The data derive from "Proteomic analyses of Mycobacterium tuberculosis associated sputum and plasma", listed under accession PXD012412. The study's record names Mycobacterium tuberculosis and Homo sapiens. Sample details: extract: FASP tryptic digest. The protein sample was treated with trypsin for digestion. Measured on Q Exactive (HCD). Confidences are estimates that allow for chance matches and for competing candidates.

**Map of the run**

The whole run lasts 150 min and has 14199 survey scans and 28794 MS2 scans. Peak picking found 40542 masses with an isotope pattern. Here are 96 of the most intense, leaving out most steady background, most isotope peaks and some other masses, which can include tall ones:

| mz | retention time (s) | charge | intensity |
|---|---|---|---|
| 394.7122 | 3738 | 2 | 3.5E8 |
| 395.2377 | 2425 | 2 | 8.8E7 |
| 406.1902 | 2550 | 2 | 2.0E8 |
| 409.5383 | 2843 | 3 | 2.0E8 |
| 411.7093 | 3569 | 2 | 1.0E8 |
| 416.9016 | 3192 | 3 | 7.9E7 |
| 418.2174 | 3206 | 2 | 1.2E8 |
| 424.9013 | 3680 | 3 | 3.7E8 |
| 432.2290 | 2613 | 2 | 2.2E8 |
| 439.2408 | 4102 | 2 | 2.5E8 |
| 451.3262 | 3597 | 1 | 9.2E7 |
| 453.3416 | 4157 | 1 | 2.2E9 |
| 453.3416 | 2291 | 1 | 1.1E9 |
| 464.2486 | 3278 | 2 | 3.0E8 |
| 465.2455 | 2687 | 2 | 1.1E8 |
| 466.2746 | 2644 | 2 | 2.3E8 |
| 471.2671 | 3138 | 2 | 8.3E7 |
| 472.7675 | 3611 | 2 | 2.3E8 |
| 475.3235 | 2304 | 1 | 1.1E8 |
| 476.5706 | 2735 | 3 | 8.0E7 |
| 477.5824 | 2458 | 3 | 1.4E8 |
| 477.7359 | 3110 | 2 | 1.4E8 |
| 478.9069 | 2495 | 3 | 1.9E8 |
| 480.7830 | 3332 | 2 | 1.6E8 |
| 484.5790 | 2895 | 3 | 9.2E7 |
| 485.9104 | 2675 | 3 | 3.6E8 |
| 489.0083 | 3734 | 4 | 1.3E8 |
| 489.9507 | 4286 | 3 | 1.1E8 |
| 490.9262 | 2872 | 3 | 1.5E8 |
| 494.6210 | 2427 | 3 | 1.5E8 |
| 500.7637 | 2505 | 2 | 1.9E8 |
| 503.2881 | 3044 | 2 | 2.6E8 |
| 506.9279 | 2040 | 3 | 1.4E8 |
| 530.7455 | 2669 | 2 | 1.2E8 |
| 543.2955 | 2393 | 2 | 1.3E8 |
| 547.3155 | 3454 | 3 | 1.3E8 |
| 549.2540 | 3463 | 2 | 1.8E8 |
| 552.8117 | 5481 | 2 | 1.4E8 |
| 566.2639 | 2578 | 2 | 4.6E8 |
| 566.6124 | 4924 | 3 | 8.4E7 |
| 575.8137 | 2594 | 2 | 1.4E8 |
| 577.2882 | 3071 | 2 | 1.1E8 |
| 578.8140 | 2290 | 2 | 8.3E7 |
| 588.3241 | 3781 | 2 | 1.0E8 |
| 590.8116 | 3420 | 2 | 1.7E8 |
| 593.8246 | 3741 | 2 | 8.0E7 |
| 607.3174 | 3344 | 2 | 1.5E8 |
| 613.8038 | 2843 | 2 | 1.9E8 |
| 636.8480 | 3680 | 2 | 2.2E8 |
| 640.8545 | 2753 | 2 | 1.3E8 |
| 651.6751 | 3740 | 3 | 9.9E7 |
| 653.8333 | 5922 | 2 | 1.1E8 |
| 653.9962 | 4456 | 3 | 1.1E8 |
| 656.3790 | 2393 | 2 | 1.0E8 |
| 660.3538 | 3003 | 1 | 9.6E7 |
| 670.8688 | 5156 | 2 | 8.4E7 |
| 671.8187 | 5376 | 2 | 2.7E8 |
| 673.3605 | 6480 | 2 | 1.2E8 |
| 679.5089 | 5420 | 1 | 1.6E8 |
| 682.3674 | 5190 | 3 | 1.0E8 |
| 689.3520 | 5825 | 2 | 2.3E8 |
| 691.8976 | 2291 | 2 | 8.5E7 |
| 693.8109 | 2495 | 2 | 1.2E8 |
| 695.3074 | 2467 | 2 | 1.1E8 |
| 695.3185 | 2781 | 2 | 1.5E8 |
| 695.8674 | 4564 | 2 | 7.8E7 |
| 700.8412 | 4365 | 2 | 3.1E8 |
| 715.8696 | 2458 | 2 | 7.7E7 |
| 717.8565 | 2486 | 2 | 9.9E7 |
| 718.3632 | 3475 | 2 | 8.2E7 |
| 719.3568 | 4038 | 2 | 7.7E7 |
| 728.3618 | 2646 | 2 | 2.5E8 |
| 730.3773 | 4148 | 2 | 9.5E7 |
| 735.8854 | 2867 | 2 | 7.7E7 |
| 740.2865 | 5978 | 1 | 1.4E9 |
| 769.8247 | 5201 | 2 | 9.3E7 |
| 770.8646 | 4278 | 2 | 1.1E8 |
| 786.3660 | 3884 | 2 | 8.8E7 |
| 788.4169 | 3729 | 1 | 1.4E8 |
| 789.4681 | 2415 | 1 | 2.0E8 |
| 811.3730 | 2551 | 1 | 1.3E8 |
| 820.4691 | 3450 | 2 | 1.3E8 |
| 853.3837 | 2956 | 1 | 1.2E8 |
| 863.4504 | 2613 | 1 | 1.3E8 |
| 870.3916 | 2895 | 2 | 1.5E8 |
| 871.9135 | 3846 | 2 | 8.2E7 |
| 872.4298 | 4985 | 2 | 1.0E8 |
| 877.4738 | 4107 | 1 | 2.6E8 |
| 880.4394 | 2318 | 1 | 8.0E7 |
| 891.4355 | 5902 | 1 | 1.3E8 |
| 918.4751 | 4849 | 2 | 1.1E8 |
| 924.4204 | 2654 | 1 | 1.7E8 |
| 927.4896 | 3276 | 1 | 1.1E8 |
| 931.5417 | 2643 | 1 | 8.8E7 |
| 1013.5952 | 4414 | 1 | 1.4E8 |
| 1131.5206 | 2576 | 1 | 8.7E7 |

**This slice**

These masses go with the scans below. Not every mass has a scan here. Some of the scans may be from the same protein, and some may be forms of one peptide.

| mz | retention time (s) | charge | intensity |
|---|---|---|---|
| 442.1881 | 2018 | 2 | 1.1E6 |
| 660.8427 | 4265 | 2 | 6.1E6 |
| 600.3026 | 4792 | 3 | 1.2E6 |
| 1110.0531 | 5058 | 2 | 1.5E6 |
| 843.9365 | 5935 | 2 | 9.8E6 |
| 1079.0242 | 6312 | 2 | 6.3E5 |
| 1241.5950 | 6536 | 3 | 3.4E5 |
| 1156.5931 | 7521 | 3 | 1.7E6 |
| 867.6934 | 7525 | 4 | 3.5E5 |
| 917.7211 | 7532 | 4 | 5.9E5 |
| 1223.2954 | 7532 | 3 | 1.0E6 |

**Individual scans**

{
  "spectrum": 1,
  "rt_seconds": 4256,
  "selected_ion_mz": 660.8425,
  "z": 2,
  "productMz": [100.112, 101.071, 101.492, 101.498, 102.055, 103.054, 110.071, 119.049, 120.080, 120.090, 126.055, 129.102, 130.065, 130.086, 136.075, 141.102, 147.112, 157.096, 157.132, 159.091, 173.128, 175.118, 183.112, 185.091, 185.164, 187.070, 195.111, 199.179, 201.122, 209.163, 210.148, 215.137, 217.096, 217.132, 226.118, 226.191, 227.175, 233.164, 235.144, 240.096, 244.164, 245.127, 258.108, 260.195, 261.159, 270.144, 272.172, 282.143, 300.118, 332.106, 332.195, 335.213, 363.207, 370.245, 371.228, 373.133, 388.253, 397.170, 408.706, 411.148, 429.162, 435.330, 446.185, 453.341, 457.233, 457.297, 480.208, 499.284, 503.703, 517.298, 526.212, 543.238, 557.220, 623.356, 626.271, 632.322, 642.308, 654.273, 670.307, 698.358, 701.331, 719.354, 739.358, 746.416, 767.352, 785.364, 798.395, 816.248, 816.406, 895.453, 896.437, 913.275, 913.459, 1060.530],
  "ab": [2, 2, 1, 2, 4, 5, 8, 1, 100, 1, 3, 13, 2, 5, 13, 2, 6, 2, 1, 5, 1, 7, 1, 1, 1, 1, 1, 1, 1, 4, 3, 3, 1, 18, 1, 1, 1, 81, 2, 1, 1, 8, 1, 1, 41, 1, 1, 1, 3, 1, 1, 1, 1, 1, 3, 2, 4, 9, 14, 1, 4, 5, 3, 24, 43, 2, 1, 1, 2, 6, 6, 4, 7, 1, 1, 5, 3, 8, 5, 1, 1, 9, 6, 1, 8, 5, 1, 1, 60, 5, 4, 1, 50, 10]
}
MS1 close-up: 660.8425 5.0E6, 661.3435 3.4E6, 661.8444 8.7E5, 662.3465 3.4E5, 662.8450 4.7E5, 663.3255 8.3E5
What each peak is: y(1) at 147.112 | y(2) at 260.195 | y(3) at 388.253 | y(4) at 517.298 | y(5) at 632.322 | y(6) at 719.354 | y(7) at 816.406 | y(7)^2 at 408.706 | y(8) at 913.459 | y(8)^2 at 457.233 | y(9) at 1060.530 | b(2) at 261.159 | y(1)-18 at 129.102 | y(1)-17 at 130.086 | y(3)-18 at 370.245 | y(3)-17 at 371.228 | y(4)-18 at 499.284 | y(7)-18 at 798.395 | y(8)-18 at 895.453 | y(8)-17 at 896.437 | a(2) at 233.164 | internal PS-28 at 157.096 | internal PS at 185.091 | internal PP at 195.111 | internal FP-28 at 217.132 | internal EQ-18 at 240.096 | internal FP at 245.127 | internal EQ at 258.108 | internal PPS at 282.143 | internal PSD at 300.118 | internal SDE at 332.106 | internal DEQ at 373.133 | internal PPSD at 397.170 | internal PSDE at 429.162 | internal PPSDE at 526.212 | internal PSDEQ at 557.220 | internal PPSDEQ at 654.273 | imm Q at 101.071 | imm E at 102.055 | imm F at 120.080
Peptide: FIFPPSDEQLK
Estimated confidence: 0.99

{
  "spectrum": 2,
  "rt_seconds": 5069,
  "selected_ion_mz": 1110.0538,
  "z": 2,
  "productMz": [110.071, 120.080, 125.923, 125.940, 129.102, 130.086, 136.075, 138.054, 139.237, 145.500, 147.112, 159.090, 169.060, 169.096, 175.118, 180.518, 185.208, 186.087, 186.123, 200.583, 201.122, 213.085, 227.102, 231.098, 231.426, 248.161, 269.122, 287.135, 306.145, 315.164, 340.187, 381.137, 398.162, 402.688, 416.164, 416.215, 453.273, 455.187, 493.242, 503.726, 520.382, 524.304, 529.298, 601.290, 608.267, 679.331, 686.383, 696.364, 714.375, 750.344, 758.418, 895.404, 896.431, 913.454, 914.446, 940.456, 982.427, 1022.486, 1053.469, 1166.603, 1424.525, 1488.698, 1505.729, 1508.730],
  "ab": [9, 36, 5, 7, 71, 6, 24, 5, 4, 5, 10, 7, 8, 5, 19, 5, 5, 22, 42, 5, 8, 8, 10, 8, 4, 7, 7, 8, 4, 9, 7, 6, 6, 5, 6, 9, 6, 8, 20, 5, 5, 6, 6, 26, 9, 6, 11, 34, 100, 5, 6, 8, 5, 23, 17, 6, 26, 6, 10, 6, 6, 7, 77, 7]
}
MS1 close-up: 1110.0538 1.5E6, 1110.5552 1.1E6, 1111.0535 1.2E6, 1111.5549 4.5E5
What each peak is: y(1) at 147.112 | y(2) at 248.161 | y(4) at 493.242 | y(5) at 608.267 | y(8) at 895.404 | y(9) at 982.427 | y(10) at 1053.469 | y(14) at 1505.729 | b(2) at 186.087 | b(3) at 287.135 | b(6) at 601.290 | b(7) at 714.375 | b(9) at 940.456 | y(1)-18 at 129.102 | y(1)-17 at 130.086 | y(14)-17 at 1488.698 | b(2)-17 at 169.060 | b(3)-18 at 269.122 | b(4)-18 at 398.162 | b(5)-18 at 455.187 | b(7)-18 at 696.364 | a(7) at 686.383 | internal GK at 186.123 | internal TE-18 at 213.085 | internal PE at 227.102 | internal TE at 231.098 | internal EGK at 315.164 | internal IPE at 340.187 | internal TEGK at 416.215 | internal PELLA at 524.304
Peptide: GQTEGKIPELLASGMVDNMTK
Estimated confidence: 0.99

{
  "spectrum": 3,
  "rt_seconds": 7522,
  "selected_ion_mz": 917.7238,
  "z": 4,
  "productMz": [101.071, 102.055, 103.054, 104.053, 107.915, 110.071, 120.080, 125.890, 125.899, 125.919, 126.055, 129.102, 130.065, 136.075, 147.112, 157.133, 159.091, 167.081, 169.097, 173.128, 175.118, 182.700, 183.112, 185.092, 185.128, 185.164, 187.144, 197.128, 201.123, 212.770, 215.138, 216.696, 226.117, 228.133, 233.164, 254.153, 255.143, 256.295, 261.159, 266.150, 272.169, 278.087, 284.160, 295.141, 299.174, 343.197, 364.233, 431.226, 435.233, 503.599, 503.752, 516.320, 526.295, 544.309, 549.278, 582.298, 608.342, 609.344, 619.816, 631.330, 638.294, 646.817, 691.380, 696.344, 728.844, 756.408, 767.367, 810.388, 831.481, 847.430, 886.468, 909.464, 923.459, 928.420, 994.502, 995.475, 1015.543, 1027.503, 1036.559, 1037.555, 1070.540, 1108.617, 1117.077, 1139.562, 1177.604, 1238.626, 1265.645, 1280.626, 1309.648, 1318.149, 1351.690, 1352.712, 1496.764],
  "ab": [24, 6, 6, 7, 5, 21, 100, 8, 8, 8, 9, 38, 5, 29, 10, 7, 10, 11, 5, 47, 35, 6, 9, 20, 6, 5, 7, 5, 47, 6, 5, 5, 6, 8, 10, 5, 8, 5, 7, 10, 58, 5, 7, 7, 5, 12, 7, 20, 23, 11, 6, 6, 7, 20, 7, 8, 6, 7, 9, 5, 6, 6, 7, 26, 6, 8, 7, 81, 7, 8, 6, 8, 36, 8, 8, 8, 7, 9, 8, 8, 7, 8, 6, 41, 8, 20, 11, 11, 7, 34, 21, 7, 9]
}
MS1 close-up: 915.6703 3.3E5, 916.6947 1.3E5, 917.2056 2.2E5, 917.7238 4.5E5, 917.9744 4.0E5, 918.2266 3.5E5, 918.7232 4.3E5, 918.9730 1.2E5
What each peak is: y(1) at 175.118 | y(2) at 272.169 | y(3) at 435.233 | y(4) at 582.298 | y(5) at 696.344 | y(6) at 810.388 | y(7) at 923.459 | y(8) at 1036.559 | y(9) at 1139.562 | y(10) at 1238.626 | y(10)^2 at 619.816 | y(21)^2 at 1177.604 | y(24)^2 at 1318.149 | b(2) at 201.123 | b(4) at 343.197 | y(2)-17 at 255.143 | y(24)-17^2 at 1309.648 | b(2)-18 at 183.112 | b(3)-18 at 254.153 | b(7)-18 at 608.342 | b(10)-18 at 1015.543 | a(2) at 173.128 | internal PS-18 at 167.081 | internal AP at 169.097 | internal PS at 185.092 | internal LN at 228.133 | internal FI-28 at 233.164 | internal FI at 261.159 | internal PSV-18 at 266.150 | internal PSV at 284.160 | internal PSVF at 431.226 | internal PSVFI at 544.309 | internal PSVFIF at 691.380 | imm Q at 101.071 | imm E at 102.055 | imm F at 120.080 | imm Y at 136.075 | y(8)+i at 1037.555
Peptide: TVAAPSVFIFPPSDEQLKSGTASVVCLLNNFYPR
Estimated confidence: 0.90

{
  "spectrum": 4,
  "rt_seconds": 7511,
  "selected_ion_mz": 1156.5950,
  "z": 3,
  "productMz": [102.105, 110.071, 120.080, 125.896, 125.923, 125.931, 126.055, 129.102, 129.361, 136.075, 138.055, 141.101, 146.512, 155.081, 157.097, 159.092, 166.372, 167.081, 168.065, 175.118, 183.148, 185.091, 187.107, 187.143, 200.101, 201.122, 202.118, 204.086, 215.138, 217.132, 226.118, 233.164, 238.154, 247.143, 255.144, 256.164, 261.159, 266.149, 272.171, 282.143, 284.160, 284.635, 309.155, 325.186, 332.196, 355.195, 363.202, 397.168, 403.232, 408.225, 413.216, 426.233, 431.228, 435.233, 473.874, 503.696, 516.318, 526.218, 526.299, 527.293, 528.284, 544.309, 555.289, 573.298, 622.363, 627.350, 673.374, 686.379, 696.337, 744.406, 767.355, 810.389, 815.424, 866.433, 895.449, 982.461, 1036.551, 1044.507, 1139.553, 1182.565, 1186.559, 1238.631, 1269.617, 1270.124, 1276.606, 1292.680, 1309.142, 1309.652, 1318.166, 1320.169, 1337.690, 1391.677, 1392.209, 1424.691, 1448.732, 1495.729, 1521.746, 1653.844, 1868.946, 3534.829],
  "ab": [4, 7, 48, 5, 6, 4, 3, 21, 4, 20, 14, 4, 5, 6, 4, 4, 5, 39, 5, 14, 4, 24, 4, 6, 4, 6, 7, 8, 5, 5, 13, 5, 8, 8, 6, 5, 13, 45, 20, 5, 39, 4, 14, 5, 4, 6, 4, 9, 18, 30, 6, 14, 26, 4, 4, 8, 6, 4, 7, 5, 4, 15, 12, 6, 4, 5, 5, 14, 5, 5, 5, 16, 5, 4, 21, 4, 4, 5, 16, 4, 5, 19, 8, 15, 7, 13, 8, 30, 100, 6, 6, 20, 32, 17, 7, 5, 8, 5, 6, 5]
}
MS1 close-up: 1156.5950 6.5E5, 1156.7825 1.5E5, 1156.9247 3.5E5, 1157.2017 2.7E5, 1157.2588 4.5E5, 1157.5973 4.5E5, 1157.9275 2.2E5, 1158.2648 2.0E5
Against scan 3, the neutral mass is about 200.10 Da lighter. The peaks in common include that scan's y(2), y(3), y(5), y(6), y(8), y(9), y(10) and y(24)^2.
What each peak is: y(1) at 175.118 | y(2) at 272.171 | y(3) at 435.233 | y(5) at 696.337 | y(6) at 810.389 | y(8) at 1036.551 | y(9) at 1139.553 | y(10) at 1238.631 | y(11) at 1337.690 | y(15) at 1653.844 | y(17) at 1868.946 | y(23)^2 at 1269.617 | y(24)^2 at 1318.166 | y(25)^2 at 1391.677 | y(27)^2 at 1521.746 | b(5) at 426.233 | b(6) at 573.298 | b(7) at 686.379 | y(2)-17 at 255.144 | y(24)-18^2 at 1309.142 | y(24)-17^2 at 1309.652 | b(4)-18 at 309.155 | b(5)-18 at 408.225 | b(6)-18 at 555.289 | b(8)-18 at 815.424 | internal PS-28 at 157.097 | internal PS-18 at 167.081 | internal PS at 185.091 | internal SV at 187.107 | internal FI-28 at 233.164 | internal VF at 247.143 | internal FI at 261.159 | internal PSV-18 at 266.149 | internal PPS at 282.143 | internal PSV at 284.160 | internal APSV at 355.195 | internal PPSD at 397.168 | internal PSVF at 431.228 | internal PSVFI at 544.309 | imm F at 120.080 | imm Y at 136.075 | y(23)^2+i at 1270.124
Peptide: AAPSVFIFPPSDEQLKSGTASVVCLLNNFYPR
Estimated confidence: 0.99

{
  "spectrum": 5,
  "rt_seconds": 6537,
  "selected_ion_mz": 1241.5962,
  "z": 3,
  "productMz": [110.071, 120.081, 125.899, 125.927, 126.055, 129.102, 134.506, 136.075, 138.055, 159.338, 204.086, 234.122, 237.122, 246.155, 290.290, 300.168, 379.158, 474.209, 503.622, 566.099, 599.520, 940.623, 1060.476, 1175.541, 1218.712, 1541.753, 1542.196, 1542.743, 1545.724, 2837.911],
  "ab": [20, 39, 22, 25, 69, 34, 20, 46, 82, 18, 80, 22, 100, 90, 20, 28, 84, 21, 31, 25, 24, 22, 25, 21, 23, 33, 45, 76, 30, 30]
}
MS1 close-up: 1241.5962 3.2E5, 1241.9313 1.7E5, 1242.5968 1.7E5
What each peak is: y(2) at 246.155 | y(9) at 1060.476 | y(14) at 1545.724 | b(3) at 379.158 | a(2) at 237.122 | imm H at 110.071 | imm F at 120.081 | imm Y at 136.075
Peptide: TYNFLPEFLVSTQKTYGADLASVDFQHASEDAR via the M+2 peak
Estimated confidence: 0.60

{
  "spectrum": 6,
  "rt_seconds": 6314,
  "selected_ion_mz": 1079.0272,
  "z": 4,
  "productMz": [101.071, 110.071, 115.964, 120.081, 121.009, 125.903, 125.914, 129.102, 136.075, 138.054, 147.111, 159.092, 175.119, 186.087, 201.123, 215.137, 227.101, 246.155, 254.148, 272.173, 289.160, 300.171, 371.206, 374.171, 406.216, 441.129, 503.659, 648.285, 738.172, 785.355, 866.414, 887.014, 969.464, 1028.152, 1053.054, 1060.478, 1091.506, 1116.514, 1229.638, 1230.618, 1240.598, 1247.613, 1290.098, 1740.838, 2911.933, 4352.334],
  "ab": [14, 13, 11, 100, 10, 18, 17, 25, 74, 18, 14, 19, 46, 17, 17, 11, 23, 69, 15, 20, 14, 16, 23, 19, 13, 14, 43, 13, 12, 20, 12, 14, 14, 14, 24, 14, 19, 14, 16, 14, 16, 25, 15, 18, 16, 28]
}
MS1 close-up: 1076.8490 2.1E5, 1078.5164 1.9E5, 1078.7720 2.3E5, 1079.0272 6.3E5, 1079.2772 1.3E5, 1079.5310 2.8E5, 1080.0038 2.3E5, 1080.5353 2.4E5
What each peak is: y(1) at 175.119 | y(2) at 246.155 | y(6) at 648.285 | y(7) at 785.355 | y(9) at 1060.478 | y(16)^2 at 866.414 | y(28)^3 at 1028.152 | b(8) at 969.464 | b(9) at 1116.514 | b(10) at 1229.638 | y(24)-17^2 at 1290.098 | internal PE at 227.101 | internal PEF at 374.171 | imm Q at 101.071 | imm H at 110.071 | imm F at 120.081 | imm Y at 136.075
Peptide: LYGEKTYNFLPEFLVSTQKTYGADLASVDFQHASEDAR via the M+2 peak
Estimated confidence: 0.60

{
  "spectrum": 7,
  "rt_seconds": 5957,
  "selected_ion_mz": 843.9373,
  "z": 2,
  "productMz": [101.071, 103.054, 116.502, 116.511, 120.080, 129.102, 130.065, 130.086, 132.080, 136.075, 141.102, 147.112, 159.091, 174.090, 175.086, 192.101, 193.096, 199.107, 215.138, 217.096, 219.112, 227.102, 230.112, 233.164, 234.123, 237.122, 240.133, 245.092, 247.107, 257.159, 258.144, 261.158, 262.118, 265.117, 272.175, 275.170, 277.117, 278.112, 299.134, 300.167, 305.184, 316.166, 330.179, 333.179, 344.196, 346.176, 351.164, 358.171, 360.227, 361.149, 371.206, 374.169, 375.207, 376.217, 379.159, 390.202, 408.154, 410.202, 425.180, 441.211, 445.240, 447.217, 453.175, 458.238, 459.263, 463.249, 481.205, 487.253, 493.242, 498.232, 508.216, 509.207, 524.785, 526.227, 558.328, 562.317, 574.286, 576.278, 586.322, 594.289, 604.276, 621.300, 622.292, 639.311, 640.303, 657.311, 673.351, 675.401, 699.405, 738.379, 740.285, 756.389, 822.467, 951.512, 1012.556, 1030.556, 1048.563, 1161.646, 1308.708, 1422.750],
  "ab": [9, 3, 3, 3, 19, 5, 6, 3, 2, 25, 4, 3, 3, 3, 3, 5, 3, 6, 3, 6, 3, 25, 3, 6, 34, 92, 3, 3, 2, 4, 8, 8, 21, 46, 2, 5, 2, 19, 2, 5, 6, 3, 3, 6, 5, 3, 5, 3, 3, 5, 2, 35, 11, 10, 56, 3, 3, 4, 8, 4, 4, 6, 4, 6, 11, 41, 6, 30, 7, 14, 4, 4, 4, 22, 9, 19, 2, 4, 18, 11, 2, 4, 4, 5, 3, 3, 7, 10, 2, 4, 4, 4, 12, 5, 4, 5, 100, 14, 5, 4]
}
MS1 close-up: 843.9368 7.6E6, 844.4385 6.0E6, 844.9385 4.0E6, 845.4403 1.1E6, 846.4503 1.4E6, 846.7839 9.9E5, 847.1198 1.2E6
What each peak is: y(1) at 147.112 | y(2) at 275.170 | y(3) at 376.217 | y(4) at 463.249 | y(5) at 562.317 | y(6) at 675.401 | y(7) at 822.467 | y(8) at 951.512 | y(9) at 1048.563 | y(9)^2 at 524.785 | y(10) at 1161.646 | y(11) at 1308.708 | y(12) at 1422.750 | b(2) at 265.117 | b(3) at 379.159 | b(4) at 526.227 | b(5) at 639.311 | y(1)-18 at 129.102 | y(1)-17 at 130.086 | y(2)-18 at 257.159 | y(2)-17 at 258.144 | y(4)-18 at 445.240 | y(9)-18 at 1030.556 | b(2)-18 at 247.107 | b(3)-18 at 361.149 | b(4)-18 at 508.216 | b(5)-18 at 621.300 | a(2) at 237.122 | a(3) at 351.164 | a(4) at 498.232 | internal PE-28 at 199.107 | internal PE at 227.102 | internal TQ at 230.112 | internal FL-28 at 233.164 | internal NF-28 at 234.123 | internal FL at 261.158 | internal NF at 262.118 | internal EF at 277.117 | internal YN at 278.112 | internal FLV at 360.227 | internal PEF at 374.169 | internal EFL at 390.202 | internal YNF at 425.180 | internal FLPE at 487.253 | internal PEFLV at 586.322 | internal PEFLVS at 673.351 | imm Q at 101.071 | imm F at 120.080 | imm Y at 136.075
Peptide: TYNFLPEFLVSTQK
Estimated confidence: 0.99

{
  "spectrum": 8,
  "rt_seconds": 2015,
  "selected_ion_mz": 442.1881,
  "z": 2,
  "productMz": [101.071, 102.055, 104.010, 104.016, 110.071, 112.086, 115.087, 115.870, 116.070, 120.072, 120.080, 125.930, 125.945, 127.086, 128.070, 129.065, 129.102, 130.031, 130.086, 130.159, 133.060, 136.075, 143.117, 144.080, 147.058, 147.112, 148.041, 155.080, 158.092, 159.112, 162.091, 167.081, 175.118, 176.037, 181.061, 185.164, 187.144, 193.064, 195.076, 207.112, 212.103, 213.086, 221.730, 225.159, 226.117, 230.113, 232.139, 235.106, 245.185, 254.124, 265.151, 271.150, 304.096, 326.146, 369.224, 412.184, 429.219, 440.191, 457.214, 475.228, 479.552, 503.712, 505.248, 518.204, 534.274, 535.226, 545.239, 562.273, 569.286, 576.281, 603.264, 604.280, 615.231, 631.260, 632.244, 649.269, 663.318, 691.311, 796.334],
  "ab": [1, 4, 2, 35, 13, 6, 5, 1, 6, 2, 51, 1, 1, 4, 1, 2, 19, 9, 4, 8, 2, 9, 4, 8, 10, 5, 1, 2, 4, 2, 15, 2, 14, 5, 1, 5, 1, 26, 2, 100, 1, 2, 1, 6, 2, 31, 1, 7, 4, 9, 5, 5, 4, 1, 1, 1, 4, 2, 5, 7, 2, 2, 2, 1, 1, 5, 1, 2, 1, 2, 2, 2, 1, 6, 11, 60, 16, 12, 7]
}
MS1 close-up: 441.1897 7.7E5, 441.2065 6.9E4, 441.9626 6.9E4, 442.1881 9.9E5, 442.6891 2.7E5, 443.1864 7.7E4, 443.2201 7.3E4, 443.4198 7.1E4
What each peak is: y(1) at 193.064 | y(4) at 535.226 | y(5) at 649.269 | y(6) at 796.334 | b(2) at 235.106 | b(4) at 505.248 | b(5) at 562.273 | b(6) at 691.311 | y(2)-18 at 304.096 | y(4)-17 at 518.204 | y(5)-18 at 631.260 | y(5)-17 at 632.244 | b(5)-17 at 545.239 | a(2) at 207.112 | a(5) at 534.274 | a(6) at 663.318 | internal NR at 271.150 | internal NRGE at 457.214 | imm E at 102.055 | imm R-17 at 112.086 | imm F at 120.080
Peptide: SFNRGEC(pam)
Estimated confidence: 0.90

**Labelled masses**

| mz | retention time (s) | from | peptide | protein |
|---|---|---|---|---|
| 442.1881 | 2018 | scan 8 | SFNRGEC(pam) | Immunoglobulin kappa light chain (P0DOX7) (or a close relative) |
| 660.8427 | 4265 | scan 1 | FIFPPSDEQLK | Immunoglobulin kappa light chain (P0DOX7) (or a close relative) |
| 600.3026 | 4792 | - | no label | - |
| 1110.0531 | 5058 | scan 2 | GQTEGKIPELLASGMVDNMTK | SERPINB1 |
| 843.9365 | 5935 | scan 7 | TYNFLPEFLVSTQK | SERPINB1 |
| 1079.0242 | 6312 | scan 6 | LYGEKTYNFLPEFLVSTQKTYGADLASVDFQHASEDAR via the M+2 peak (uncertain) | SERPINB1, if the peptide is right |
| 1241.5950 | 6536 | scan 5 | TYNFLPEFLVSTQKTYGADLASVDFQHASEDAR via the M+2 peak (uncertain) | SERPINB1, if the peptide is right |
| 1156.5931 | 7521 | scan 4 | AAPSVFIFPPSDEQLKSGTASVVCLLNNFYPR | Immunoglobulin kappa light chain (P0DOX7) (or a close relative) |
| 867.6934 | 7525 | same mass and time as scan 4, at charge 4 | AAPSVFIFPPSDEQLKSGTASVVCLLNNFYPR | Immunoglobulin kappa light chain (P0DOX7) (or a close relative) |
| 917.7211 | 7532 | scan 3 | TVAAPSVFIFPPSDEQLKSGTASVVCLLNNFYPR | Immunoglobulin kappa light chain (P0DOX7) (or a close relative) |
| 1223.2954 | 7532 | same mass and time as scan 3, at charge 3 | TVAAPSVFIFPPSDEQLKSGTASVVCLLNNFYPR | Immunoglobulin kappa light chain (P0DOX7) (or a close relative) |

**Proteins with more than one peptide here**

- Scans 1, 3, 4 and 8: 4 peptides of Immunoglobulin kappa light chain (P0DOX7). These scans cover residues 109-142 and 208-214 of its 214 residues. Each could also come from a close relative.
- Scans 2 and 7: 2 peptides of Leukocyte elastase inhibitor (SERPINB1, P30740). These scans cover residues 97-110 and 138-158 of its 379 residues. Scans 5 and 6 may belong here too.